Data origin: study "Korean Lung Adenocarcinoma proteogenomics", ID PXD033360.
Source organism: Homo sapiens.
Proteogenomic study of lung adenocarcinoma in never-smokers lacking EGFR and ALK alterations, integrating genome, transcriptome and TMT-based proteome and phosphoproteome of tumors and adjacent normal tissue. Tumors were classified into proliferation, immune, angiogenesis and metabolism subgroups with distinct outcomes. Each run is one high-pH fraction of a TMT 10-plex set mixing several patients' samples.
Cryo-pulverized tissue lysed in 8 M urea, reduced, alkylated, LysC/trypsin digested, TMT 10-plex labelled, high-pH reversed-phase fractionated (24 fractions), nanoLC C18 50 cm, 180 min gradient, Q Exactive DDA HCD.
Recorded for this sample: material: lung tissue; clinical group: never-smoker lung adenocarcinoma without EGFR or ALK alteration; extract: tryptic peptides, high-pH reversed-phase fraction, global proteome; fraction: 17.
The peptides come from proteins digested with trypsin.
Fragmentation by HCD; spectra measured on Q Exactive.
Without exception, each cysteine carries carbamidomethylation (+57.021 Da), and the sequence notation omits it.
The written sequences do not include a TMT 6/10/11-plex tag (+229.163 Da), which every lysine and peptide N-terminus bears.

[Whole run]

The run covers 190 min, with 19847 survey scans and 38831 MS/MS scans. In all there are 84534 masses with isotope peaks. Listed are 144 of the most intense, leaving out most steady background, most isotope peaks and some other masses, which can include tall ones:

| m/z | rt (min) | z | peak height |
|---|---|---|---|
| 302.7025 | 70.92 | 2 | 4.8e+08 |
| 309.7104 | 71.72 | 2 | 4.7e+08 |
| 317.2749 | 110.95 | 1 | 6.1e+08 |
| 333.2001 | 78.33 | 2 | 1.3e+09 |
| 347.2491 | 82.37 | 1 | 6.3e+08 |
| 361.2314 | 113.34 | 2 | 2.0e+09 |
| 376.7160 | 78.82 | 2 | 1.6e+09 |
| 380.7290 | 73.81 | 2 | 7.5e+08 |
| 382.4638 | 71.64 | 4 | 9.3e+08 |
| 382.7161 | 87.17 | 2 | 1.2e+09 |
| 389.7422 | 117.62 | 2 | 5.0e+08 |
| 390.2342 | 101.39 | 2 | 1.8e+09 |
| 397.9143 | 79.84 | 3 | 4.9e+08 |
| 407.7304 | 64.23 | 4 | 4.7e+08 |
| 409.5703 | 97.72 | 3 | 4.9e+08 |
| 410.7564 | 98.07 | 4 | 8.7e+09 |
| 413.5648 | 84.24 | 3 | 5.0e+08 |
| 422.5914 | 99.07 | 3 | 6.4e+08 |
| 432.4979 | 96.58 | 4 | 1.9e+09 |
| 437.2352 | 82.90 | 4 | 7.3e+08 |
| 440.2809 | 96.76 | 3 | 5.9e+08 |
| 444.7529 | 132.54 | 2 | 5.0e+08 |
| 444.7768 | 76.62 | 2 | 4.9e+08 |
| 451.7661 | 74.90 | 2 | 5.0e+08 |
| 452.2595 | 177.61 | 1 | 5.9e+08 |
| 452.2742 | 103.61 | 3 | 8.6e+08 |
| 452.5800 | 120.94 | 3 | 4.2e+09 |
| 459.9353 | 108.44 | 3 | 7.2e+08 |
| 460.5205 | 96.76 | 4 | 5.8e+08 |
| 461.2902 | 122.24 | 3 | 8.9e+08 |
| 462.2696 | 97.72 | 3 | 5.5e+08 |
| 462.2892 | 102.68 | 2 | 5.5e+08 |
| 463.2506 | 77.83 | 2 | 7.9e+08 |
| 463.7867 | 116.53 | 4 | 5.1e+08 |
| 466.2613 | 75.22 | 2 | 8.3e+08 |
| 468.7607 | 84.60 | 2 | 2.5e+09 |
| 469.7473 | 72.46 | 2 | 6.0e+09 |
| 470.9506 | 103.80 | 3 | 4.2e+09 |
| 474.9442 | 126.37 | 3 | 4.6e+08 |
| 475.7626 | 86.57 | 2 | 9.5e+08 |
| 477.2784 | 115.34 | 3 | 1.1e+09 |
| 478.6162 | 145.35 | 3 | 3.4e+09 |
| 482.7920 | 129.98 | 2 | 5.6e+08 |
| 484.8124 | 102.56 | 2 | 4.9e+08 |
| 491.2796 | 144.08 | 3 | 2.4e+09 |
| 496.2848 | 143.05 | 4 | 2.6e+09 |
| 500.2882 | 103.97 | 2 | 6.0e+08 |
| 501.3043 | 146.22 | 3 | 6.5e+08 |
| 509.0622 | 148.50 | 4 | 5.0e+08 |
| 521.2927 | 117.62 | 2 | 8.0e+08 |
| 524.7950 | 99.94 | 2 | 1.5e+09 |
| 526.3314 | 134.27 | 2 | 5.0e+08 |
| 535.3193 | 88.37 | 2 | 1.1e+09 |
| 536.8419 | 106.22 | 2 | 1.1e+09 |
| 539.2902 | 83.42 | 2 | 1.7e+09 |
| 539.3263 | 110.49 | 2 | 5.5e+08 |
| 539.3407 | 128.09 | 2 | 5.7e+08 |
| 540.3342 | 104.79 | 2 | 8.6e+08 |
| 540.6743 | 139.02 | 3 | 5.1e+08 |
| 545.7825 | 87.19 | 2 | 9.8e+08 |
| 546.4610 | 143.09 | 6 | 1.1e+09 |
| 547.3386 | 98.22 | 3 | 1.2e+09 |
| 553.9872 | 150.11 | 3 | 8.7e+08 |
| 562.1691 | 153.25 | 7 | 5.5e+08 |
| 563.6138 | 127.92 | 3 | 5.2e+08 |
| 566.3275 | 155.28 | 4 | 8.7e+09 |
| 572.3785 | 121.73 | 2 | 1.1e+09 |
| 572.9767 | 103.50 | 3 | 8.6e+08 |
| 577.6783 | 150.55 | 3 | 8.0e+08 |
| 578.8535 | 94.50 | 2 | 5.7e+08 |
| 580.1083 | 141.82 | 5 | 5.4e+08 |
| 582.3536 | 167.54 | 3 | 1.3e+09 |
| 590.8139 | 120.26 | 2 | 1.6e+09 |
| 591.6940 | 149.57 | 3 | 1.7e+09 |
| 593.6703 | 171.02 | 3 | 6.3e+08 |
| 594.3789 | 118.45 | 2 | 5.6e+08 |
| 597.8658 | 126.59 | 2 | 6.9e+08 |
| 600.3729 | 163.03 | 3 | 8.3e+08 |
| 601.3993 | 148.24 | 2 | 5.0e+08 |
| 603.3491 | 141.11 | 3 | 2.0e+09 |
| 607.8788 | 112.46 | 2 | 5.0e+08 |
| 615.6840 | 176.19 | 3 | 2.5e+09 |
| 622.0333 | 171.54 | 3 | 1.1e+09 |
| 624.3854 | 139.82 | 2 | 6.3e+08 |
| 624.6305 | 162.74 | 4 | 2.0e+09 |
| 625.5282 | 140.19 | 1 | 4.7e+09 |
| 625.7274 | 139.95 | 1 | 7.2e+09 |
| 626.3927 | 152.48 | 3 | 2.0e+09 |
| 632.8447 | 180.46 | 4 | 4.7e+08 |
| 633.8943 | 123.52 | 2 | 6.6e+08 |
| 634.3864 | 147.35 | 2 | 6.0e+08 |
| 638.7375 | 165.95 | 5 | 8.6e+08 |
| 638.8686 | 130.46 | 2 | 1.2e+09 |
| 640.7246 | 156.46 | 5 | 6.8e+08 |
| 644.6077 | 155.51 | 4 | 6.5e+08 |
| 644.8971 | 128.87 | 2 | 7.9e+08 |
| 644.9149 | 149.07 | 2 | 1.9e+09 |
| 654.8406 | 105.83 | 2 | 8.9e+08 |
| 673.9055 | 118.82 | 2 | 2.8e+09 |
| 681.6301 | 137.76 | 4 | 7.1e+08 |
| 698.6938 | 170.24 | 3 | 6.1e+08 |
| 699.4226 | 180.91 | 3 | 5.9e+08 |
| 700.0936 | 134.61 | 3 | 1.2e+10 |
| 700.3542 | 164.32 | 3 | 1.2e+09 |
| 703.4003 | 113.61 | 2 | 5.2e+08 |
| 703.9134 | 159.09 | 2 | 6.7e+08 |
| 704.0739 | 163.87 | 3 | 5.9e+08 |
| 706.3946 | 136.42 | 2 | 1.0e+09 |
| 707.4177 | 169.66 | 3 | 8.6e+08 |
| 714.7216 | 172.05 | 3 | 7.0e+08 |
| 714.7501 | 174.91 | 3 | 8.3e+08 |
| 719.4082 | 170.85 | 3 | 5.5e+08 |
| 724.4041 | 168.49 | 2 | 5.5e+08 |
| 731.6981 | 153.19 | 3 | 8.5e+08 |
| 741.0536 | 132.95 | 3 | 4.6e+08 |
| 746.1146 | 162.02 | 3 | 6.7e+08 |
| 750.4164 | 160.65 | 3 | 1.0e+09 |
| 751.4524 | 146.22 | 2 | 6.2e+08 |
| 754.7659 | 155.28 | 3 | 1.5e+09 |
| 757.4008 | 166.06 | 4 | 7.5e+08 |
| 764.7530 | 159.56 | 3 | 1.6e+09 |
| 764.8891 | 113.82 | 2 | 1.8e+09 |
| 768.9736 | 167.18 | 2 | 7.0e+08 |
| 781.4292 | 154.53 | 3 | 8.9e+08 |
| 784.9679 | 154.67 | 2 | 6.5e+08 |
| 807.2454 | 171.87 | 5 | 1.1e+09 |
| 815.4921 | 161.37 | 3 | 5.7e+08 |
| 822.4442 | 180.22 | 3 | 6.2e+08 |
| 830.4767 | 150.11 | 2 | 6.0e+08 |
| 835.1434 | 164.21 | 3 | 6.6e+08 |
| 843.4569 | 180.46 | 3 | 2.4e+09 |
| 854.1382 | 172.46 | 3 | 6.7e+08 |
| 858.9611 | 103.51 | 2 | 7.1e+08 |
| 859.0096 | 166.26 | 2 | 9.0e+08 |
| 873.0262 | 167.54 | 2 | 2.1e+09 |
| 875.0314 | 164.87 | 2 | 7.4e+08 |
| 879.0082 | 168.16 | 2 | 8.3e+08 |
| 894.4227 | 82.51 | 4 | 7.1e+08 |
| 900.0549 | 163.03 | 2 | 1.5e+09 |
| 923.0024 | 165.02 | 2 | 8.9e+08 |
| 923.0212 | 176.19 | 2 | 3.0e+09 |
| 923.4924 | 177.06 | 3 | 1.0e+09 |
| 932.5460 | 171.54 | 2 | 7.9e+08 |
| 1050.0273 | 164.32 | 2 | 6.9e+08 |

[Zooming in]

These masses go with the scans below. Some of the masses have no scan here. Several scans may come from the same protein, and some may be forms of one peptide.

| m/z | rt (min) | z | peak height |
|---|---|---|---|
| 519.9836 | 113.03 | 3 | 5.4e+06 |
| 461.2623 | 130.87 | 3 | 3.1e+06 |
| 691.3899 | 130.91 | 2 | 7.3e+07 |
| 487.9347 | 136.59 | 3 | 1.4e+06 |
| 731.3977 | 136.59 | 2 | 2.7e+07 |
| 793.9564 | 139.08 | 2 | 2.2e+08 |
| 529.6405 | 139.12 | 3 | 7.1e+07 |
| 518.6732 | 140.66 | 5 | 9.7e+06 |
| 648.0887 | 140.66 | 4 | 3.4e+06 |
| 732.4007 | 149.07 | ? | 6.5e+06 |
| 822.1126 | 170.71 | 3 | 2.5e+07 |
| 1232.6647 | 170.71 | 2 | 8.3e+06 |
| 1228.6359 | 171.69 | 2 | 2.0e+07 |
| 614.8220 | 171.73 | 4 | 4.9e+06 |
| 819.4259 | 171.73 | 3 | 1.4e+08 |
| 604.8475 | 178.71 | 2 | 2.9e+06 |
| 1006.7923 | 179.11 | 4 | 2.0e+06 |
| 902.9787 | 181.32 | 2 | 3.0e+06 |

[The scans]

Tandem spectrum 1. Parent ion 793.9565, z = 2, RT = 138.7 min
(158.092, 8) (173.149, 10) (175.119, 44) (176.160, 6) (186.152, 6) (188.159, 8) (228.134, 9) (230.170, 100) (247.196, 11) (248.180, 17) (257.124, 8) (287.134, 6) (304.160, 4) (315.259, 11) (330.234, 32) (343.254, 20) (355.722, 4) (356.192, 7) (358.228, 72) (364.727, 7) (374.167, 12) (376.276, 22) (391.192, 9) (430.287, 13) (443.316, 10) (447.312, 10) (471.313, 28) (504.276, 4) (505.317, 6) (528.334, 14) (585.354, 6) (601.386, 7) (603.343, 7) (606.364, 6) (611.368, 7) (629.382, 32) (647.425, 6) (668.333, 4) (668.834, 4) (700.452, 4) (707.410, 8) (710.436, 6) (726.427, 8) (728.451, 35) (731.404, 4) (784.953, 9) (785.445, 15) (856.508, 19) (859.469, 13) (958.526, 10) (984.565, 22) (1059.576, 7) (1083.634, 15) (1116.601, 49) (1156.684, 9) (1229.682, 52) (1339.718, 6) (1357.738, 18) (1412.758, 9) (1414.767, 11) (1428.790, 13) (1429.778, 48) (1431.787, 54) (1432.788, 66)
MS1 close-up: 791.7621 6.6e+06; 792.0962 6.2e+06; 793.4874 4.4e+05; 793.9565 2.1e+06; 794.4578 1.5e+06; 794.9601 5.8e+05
Leading candidate: QLGTVQQVISER
Assignment confidence: secure
From: Collagen alpha-3(VI) chain (COL6A3, P12111)
Fragment ions: 158.092 y1-17, 175.119 y1, 228.134 internal VQ, 230.170 whole tag, 257.124 internal QQ, 287.134 y2-17, 304.160 y2, 330.234 a1, 356.192 internal VQQ, 358.228 b1, 374.167 y3-17, 391.192 y3, 443.316 a2, 471.313 b2, 504.276 y4, 528.334 b3, 601.386 a4, 603.343 y5, 611.368 b4-18, 629.382 b4, 700.452 a5, 710.436 b5-18, 728.451 b5, 731.404 y6, 784.953 precursor-18^2, 785.445 precursor-17^2, 856.508 b6, 859.469 y7, 958.526 y8, 984.565 b7, 1059.576 y9, 1083.634 b8, 1116.601 y10, 1229.682 y11

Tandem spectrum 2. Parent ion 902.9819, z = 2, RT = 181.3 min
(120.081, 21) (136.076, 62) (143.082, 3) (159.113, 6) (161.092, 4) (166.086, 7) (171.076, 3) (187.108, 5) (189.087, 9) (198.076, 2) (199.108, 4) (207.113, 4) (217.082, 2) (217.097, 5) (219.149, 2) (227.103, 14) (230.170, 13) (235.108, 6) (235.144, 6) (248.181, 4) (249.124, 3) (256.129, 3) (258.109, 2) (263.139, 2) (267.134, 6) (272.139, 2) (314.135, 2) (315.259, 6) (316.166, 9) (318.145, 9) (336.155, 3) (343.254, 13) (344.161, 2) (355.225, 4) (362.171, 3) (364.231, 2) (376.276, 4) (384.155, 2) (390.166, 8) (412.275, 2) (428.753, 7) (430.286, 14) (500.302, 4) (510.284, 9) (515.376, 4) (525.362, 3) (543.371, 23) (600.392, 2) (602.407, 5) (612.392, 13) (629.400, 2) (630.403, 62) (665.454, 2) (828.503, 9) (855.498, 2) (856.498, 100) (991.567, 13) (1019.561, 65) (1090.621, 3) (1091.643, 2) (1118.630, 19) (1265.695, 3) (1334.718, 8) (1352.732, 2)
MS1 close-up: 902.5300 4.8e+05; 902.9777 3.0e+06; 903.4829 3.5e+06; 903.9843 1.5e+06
Leading candidate: ISLSPEYVFSVSTF
Assignment confidence: secure
From: Collagen alpha-3(VI) chain (COL6A3, P12111)
Fragment ions: 120.081 immonium F, 136.076 immonium Y, 159.113 internal SV-28, 161.092 internal ST-28, 166.086 y1, 171.076 internal ST-18, 187.108 internal SV, 189.087 internal ST, 199.108 internal PE-28, 207.113 internal FS-28, 217.097 internal FS-18, 227.103 internal PE, 230.170 whole tag, 235.108 internal FS, 235.144 internal YV-28, 249.124 y2-18, 263.139 internal YV, 267.134 y2, 314.135 internal SPE, 315.259 a1, 336.155 y3-18, 343.254 b1, 390.166 internal PEY, 412.275 b2-18, 430.286 b2, 515.376 a3, 525.362 b3-18, 543.371 b3, 602.407 a4, 612.392 b4-18, 630.403 b4, 828.503 a6, 856.498 b6, 991.567 a7, 1019.561 b7, 1118.630 b8, 1265.695 b9, 1334.718 b10-18, 1352.732 b10

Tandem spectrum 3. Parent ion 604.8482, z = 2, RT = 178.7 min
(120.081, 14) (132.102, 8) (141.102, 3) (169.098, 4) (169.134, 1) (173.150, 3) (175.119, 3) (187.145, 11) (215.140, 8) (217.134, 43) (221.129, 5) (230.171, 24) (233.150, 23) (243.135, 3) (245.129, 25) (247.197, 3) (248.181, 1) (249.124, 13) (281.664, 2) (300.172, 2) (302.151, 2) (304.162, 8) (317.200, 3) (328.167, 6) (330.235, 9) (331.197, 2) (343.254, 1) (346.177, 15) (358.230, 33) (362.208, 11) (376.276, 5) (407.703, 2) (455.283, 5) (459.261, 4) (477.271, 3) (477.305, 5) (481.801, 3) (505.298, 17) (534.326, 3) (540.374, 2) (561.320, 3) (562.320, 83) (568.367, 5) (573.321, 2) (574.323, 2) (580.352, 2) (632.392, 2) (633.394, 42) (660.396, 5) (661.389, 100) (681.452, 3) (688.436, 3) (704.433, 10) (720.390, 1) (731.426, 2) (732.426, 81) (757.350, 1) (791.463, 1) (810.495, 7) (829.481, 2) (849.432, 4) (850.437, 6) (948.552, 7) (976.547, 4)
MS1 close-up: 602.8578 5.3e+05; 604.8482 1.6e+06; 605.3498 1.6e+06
Leading candidate: QFGVAPFTI
Assignment confidence: secure
From: Collagen alpha-3(VI) chain (COL6A3, P12111)
Fragment ions: 120.081 immonium F, 132.102 y1, 141.102 internal AP-28, 169.098 internal AP, 215.140 y2-18, 217.134 internal PF-28, 221.129 internal FT-28, 230.171 whole tag, 233.150 y2, 245.129 internal PF, 249.124 internal FT, 328.167 internal PFT-18, 330.235 a1, 346.177 internal PFT, 358.230 b1, 362.208 y3-18, 459.261 y4-18, 477.271 y4, 477.305 a2, 505.298 b2, 534.326 a3, 562.320 b3, 633.394 a4, 661.389 b4, 704.433 a5, 732.426 b5, 829.481 b6, 948.552 a7, 976.547 b7

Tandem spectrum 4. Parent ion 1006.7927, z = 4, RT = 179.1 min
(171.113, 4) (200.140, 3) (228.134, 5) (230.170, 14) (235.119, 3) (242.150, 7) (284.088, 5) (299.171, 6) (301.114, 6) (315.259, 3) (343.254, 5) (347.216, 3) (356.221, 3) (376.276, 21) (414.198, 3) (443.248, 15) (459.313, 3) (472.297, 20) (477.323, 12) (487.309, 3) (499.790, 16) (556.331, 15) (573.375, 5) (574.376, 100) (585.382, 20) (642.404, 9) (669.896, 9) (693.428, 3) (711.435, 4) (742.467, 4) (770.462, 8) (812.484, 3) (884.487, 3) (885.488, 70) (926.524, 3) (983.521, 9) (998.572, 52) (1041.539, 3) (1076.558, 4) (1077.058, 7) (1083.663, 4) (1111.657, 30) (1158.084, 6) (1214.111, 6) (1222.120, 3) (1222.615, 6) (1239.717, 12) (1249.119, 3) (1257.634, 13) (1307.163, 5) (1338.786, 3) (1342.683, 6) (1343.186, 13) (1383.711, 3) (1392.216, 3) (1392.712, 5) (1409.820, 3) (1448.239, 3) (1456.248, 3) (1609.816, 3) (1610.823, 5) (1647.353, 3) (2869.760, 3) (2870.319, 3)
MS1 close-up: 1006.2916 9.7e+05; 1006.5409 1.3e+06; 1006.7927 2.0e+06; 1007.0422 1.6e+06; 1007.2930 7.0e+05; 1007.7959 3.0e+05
Leading candidate: LEIGQDLIQVAVAQYADTVRPEFYFNTHPTK isolated at M+2
Assignment confidence: secure
From: Collagen alpha-3(VI) chain (COL6A3, P12111)
Fragment ions: 171.113 internal IG, 200.140 internal QV-28, 228.134 internal QV, 230.170 whole tag, 235.119 internal HP, 242.150 internal IQ, 299.171 internal IGQ, 301.114 internal GQD, 315.259 a1, 343.254 b1, 347.216 y4-18^2, 356.221 y4^2, 376.276 y1, 414.198 internal IGQD, 459.313 y2-18, 472.297 b2, 477.323 y2, 574.376 y3, 585.382 b3, 642.404 b4, 693.428 y4-18, 711.435 y4, 742.467 a5, 770.462 b5, 812.484 y5, 885.488 b6, 926.524 y6, 983.521 y14^2, 998.572 b7, 1076.558 y16^2, 1077.058 y16^2 13C, 1083.663 a8, 1111.657 b8, 1158.084 y17^2, 1222.120 y18^2, 1222.615 y18^2 13C, 1239.717 b9, 1249.119 y19-17^2, 1257.634 y19^2, 1307.163 y20^2, 1338.786 b10, 1342.683 y21^2, 1343.186 y21^2 13C, 1392.216 y22^2, 1392.712 y22^2 13C, 1409.820 b11, 1456.248 y23^2, 1609.816 y11, 1610.823 y11 13C, 1647.353 b27-18^2

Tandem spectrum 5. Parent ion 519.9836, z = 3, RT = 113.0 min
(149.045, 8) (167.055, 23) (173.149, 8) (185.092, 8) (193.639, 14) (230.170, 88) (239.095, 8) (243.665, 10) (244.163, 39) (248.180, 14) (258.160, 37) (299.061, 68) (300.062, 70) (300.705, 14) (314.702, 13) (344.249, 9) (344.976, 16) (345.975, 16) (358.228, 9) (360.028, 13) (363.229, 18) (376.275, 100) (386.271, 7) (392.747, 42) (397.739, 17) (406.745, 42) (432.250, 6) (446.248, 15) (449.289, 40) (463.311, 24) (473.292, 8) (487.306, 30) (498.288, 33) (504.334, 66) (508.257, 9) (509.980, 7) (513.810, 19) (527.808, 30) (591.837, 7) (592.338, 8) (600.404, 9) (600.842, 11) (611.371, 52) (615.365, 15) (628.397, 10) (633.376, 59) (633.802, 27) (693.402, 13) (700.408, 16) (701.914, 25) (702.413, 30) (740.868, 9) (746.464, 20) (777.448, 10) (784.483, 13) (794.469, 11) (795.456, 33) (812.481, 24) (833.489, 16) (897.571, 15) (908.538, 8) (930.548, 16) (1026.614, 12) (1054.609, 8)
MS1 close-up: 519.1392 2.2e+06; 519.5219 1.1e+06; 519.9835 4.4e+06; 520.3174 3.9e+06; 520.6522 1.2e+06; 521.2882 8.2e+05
Leading candidate: RELPSLEQK
Assignment confidence: secure
From: Collagen alpha-3(VI) chain (COL6A3, P12111)
Fragment ions: 185.092 internal PS, 193.639 b1^2, 230.170 whole tag, 258.160 b2^2, 314.702 b3^2, 363.229 b4^2, 376.275 y1, 386.271 b1, 397.739 b5-18^2, 406.745 b5^2, 487.306 y2-17, 498.288 b2-17, 504.334 y2, 513.810 y7-17^2, 527.808 b7^2, 591.837 b8^2, 592.338 b8^2 13C, 600.404 a3, 611.371 b3-17, 615.365 y3-18, 628.397 b3, 633.376 y3, 746.464 y4, 784.483 a5, 794.469 b5-18, 795.456 b5-17, 812.481 b5, 833.489 y5, 908.538 b6-17, 930.548 y6, 1026.614 a7, 1054.609 b7

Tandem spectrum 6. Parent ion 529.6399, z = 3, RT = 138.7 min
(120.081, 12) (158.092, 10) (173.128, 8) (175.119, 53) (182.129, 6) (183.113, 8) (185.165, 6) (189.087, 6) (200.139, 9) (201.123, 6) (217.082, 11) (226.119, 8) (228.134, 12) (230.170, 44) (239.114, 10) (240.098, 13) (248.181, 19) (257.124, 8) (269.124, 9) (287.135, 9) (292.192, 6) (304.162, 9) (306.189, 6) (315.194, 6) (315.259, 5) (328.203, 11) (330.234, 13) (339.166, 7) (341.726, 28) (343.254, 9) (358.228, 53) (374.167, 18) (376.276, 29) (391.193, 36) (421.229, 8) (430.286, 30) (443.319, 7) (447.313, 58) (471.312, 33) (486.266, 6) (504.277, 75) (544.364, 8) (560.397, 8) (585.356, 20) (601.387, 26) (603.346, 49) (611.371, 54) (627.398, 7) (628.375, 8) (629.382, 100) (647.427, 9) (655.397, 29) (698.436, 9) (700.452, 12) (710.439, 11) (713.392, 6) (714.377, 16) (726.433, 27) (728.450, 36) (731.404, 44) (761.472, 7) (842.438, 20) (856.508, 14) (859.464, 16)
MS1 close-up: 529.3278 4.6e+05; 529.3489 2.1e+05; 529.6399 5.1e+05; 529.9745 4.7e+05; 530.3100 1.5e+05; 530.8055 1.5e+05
Same neutral mass as scan 1, in a different charge state and at about the same time. Shared peaks include that scan's b6, y1, y2, y3, y4, y5, y6 and y7.
Leading candidate: QLGTVQQVISER
Assignment confidence: secure
From: Collagen alpha-3(VI) chain (COL6A3, P12111)
Fragment ions: 158.092 y1-17, 173.128 internal TV-28, 175.119 y1, 183.113 internal TV-18, 189.087 internal SE-28, 200.139 internal VQ-28, 201.123 internal TV, 217.082 internal SE, 228.134 internal VQ, 230.170 whole tag, 257.124 internal QQ, 287.135 y2-17, 304.162 y2, 330.234 a1, 358.228 b1, 374.167 y3-17, 391.193 y3, 421.229 y7-18^2, 443.319 a2, 471.312 b2, 486.266 y4-18, 504.277 y4, 601.387 a4, 603.346 y5, 611.371 b4-18, 629.382 b4, 700.452 a5, 710.439 b5-18, 713.392 y6-18, 714.377 y6-17, 728.450 b5, 731.404 y6, 842.438 y7-17, 856.508 b6, 859.464 y7

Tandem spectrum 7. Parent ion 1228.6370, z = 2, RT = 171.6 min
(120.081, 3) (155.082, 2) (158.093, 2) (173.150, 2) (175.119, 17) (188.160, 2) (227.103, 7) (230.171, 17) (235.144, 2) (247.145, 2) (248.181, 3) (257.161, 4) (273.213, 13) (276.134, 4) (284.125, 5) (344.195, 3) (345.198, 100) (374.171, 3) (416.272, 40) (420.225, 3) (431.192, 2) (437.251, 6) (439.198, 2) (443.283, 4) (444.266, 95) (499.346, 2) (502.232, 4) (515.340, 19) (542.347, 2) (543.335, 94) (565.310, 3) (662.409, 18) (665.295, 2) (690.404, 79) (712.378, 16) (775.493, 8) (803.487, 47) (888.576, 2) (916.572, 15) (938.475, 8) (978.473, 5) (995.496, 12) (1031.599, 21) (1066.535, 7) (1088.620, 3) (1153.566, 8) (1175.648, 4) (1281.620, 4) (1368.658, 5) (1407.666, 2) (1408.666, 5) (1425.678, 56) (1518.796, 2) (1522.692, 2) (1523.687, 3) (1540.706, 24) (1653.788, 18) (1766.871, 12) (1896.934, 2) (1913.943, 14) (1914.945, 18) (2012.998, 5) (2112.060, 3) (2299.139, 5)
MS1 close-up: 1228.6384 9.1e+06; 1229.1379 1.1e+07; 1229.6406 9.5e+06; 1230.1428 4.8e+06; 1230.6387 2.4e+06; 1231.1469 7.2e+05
Leading candidate: DVVFLIDGSQSAGPEFQYVR
Assignment confidence: secure
From: Collagen alpha-3(VI) chain (COL6A3, P12111)
Fragment ions: 120.081 immonium F, 155.082 internal GP, 158.093 y1-17, 175.119 y1, 227.103 internal PE, 230.171 whole tag, 247.145 internal VF, 257.161 y2-17, 276.134 internal FQ, 284.125 internal GPE, 345.198 b1, 374.171 internal PEF, 416.272 a2, 420.225 y3-17, 431.192 internal GPEF, 437.251 y3, 439.198 internal FQY, 444.266 b2, 502.232 internal PEFQ, 515.340 a3, 543.335 b3, 565.310 y4, 662.409 a4, 665.295 internal PEFQY, 690.404 b4, 712.378 y5, 775.493 a5, 803.487 b5, 888.576 a6, 916.572 b6, 938.475 y7, 978.473 y8-17, 995.496 y8, 1031.599 b7, 1066.535 y9, 1088.620 b8, 1153.566 y10, 1175.648 b9, 1281.620 y11, 1368.658 y12, 1407.666 y13-18, 1425.678 y13, 1518.796 b13, 1522.692 y14-18, 1523.687 y14-17, 1540.706 y14, 1653.788 y15, 1766.871 y16, 1913.943 y17, 1914.945 y17 13C, 2012.998 y18

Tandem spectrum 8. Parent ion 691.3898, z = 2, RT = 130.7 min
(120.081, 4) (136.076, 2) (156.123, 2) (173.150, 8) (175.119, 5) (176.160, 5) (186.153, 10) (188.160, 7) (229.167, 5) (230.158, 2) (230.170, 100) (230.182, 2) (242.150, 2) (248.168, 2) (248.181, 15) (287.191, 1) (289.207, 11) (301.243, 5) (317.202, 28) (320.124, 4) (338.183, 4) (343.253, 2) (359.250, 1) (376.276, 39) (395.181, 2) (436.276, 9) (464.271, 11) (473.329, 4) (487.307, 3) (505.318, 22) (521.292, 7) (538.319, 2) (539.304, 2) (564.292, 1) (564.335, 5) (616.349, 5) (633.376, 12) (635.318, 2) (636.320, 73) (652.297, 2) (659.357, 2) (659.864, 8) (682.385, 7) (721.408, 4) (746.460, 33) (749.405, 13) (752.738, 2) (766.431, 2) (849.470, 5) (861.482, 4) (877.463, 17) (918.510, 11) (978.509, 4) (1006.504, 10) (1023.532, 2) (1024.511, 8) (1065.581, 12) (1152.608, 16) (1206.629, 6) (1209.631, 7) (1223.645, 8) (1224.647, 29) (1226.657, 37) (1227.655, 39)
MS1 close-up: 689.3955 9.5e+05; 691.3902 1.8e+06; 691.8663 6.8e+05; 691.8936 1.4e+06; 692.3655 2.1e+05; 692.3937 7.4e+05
Leading candidate: SFGDLQEK
Assignment confidence: secure
From: Collagen alpha-3(VI) chain (COL6A3, P12111)
Fragment ions: 120.081 immonium F, 230.170 whole tag, 242.150 internal LQ, 289.207 a1, 317.202 b1, 320.124 internal FGD, 359.250 y1-17, 376.276 y1, 436.276 a2, 464.271 b2, 487.307 y2-18, 505.318 y2, 521.292 b3, 616.349 y3-17, 633.376 y3, 636.320 b4, 682.385 precursor-18^2, 721.408 a5, 746.460 y4, 749.405 b5, 849.470 a6, 861.482 y5, 877.463 b6, 918.510 y6, 978.509 a7, 1006.504 b7, 1065.581 y7

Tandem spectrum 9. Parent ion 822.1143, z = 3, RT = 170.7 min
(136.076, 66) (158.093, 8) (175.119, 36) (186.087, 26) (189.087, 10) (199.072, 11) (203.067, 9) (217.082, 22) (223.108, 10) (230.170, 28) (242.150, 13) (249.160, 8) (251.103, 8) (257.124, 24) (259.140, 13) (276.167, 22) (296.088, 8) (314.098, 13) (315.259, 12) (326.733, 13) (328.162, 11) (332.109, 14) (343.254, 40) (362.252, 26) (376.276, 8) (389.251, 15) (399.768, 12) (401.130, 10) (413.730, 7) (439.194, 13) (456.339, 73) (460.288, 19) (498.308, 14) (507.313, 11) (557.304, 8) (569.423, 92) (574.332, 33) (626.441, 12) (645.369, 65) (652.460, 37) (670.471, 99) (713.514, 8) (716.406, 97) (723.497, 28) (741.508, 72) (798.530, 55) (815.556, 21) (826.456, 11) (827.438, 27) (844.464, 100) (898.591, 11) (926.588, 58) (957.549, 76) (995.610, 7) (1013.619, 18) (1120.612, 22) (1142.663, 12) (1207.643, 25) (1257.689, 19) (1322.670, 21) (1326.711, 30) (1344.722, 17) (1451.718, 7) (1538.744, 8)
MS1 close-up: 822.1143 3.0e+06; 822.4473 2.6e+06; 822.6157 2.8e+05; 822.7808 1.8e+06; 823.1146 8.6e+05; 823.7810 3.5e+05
Leading candidate: LLLTAGQSEDSYLQAANALTR
Assignment confidence: secure
From: Collagen alpha-3(VI) chain (COL6A3, P12111)
Fragment ions: 136.076 immonium Y, 158.093 y1-17, 175.119 y1, 186.087 internal GQ, 189.087 internal SE-28, 199.072 internal SE-18, 203.067 internal DS, 217.082 internal SE, 223.108 internal SY-28, 230.170 whole tag, 242.150 internal LQ, 251.103 internal SY, 257.124 internal AGQ, 259.140 y2-17, 276.167 y2, 314.098 internal SED-18, 315.259 a1, 328.162 internal AANA, 332.109 internal SED, 343.254 b1, 389.251 y3, 413.730 y8-18^2, 456.339 b2, 460.288 y4, 557.304 y5-17, 569.423 b3, 574.332 y5, 645.369 y6, 652.460 b4-18, 670.471 b4, 713.514 a5, 716.406 y7, 723.497 b5-18, 741.508 b5, 798.530 b6, 826.456 y8-18, 827.438 y8-17, 844.464 y8, 898.591 a7, 926.588 b7, 957.549 y9, 995.610 b8-18, 1013.619 b8, 1120.612 y10, 1142.663 b9, 1207.643 y11, 1257.689 b10, 1322.670 y12, 1326.711 b11-18, 1344.722 b11, 1451.718 y13, 1538.744 y14

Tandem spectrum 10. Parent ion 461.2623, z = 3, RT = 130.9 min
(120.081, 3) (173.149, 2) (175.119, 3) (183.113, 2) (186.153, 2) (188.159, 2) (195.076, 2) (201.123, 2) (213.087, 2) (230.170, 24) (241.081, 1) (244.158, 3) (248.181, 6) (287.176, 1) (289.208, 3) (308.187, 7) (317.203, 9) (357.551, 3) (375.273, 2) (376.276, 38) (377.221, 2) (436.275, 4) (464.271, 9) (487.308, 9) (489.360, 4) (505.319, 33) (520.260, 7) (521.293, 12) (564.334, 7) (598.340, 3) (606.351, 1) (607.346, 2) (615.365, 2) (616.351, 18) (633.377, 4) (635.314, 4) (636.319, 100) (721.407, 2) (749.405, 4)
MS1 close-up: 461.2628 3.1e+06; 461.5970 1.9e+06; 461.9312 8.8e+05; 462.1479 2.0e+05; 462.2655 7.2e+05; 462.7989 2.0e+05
Same neutral mass as scan 8, in a different charge state and at about the same time. The peaks in common include scan 8's b1, b2, b3, b4, b5, y1, y2 and y3.
Leading candidate: SFGDLQEK
Assignment confidence: secure
From: Collagen alpha-3(VI) chain (COL6A3, P12111)
Fragment ions: 120.081 immonium F, 230.170 whole tag, 244.158 y2-18^2, 289.208 a1, 308.187 y3-18^2, 317.203 b1, 376.276 y1, 436.275 a2, 464.271 b2, 487.308 y2-18, 505.319 y2, 521.293 b3, 615.365 y3-18, 616.351 y3-17, 633.377 y3, 636.319 b4, 721.407 a5, 749.405 b5

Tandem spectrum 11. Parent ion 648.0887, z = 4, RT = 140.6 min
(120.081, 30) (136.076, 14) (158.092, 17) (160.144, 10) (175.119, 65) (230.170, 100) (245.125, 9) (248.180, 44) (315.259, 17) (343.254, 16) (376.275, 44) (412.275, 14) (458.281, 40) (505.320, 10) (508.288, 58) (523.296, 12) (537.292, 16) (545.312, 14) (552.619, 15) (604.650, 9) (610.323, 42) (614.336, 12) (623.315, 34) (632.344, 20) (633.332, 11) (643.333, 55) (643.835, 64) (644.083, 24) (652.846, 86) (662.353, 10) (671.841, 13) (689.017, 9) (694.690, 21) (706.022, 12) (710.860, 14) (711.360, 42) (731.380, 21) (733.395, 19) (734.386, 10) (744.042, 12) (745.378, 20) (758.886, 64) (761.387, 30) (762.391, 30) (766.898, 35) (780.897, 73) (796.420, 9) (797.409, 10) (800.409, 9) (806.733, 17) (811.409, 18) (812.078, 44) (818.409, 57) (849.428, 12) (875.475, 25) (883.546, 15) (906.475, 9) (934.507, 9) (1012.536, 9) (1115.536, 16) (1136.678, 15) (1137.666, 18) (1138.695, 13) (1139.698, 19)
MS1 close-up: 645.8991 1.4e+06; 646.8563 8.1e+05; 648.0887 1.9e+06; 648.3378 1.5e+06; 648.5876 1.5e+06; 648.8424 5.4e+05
Leading candidate: IDSSEGVRPDGFAHIRDFVSR
Assignment confidence: secure
From: Collagen alpha-3(VI) chain (COL6A3, P12111)
Fragment ions: 120.081 immonium F, 158.092 y1-17, 175.119 y1, 230.170 whole tag, 245.125 y2-17, 315.259 a1, 343.254 b1, 458.281 b2, 508.288 y4, 537.292 b8^2, 545.312 b3, 610.323 y16^3, 614.336 b4-18, 623.315 y5, 632.344 b4, 643.333 b10^2, 643.835 precursor-17^4, 644.083 precursor-17^4 13C, 652.846 y11^2, 671.841 b11^2, 694.690 b17^3, 711.360 y19^3, 733.395 a5, 745.378 b12^2, 758.886 y13^2, 761.387 b5, 762.391 y6-17, 780.897 b13^2, 818.409 b6, 849.428 b14^2, 875.475 y7-17, 906.475 y16-17^2, 1012.536 y8-17, 1115.536 y20-17^2

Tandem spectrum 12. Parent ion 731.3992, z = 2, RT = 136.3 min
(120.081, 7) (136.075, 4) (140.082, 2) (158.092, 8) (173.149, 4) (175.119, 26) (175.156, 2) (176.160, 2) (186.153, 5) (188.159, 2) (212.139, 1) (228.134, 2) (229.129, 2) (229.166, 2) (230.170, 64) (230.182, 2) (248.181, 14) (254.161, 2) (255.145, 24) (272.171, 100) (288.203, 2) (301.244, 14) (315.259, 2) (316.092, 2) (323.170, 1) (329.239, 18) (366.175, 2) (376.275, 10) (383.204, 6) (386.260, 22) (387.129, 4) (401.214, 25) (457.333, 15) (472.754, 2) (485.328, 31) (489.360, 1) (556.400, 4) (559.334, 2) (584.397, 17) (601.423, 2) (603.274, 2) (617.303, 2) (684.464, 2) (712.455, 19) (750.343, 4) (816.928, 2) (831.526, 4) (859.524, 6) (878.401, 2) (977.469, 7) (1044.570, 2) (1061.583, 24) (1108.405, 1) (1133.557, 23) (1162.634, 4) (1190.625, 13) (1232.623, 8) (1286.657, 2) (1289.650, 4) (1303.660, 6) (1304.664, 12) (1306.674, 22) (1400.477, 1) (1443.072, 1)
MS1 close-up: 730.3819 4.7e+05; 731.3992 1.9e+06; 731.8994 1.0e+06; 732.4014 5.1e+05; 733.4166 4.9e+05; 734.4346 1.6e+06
Leading candidate: VGVVQFSDEPR
Assignment confidence: secure
From: Collagen alpha-3(VI) chain (COL6A3, P12111)
Fragment ions: 120.081 immonium F, 158.092 y1-17, 175.119 y1, 228.134 internal VQ, 230.170 whole tag, 254.161 y2-18, 255.145 y2-17, 272.171 y2, 301.244 a1, 329.239 b1, 383.204 y3-18, 386.260 b2, 401.214 y3, 457.333 a3, 485.328 b3, 556.400 a4, 584.397 b4, 603.274 y5, 684.464 a5, 712.455 b5, 750.343 y6, 831.526 a6, 859.524 b6, 878.401 y7, 977.469 y8, 1061.583 b8, 1133.557 y10, 1162.634 a9, 1190.625 b9

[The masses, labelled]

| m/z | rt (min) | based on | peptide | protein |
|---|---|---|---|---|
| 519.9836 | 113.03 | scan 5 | RELPSLEQK | COL6A3 |
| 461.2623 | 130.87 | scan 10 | SFGDLQEK | COL6A3 |
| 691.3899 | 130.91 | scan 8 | SFGDLQEK | COL6A3 |
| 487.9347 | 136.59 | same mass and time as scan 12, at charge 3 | VGVVQFSDEPR | COL6A3 |
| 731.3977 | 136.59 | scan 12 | VGVVQFSDEPR | COL6A3 |
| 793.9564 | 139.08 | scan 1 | QLGTVQQVISER | COL6A3 |
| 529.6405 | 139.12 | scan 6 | QLGTVQQVISER | COL6A3 |
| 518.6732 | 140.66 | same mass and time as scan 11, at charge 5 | IDSSEGVRPDGFAHIRDFVSR | COL6A3 |
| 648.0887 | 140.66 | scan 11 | IDSSEGVRPDGFAHIRDFVSR | COL6A3 |
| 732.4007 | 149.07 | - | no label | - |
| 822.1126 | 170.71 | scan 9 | LLLTAGQSEDSYLQAANALTR | COL6A3 |
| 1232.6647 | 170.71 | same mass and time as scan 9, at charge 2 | LLLTAGQSEDSYLQAANALTR | COL6A3 |
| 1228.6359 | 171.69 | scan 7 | DVVFLIDGSQSAGPEFQYVR | COL6A3 |
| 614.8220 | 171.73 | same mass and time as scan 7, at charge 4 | DVVFLIDGSQSAGPEFQYVR | COL6A3 |
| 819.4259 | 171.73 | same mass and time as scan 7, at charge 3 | DVVFLIDGSQSAGPEFQYVR | COL6A3 |
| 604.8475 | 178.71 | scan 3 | QFGVAPFTI | COL6A3 |
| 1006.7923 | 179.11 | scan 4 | LEIGQDLIQVAVAQYADTVRPEFYFNTHPTK isolated at M+2 | COL6A3 |
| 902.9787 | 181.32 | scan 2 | ISLSPEYVFSVSTF | COL6A3 |

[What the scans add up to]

- Scans 1, 2, 3, 4, 5, 6, 7, 8, 9, 10, 11 and 12: 10 peptides of Collagen alpha-3(VI) chain (COL6A3, P12111). These scans cover residues 281-291, 407-414, 475-505, 748-768, 1193-1204, 1233-1252, 1361-1369, 1381-1403 and 1441-1461 of its 3177 residues.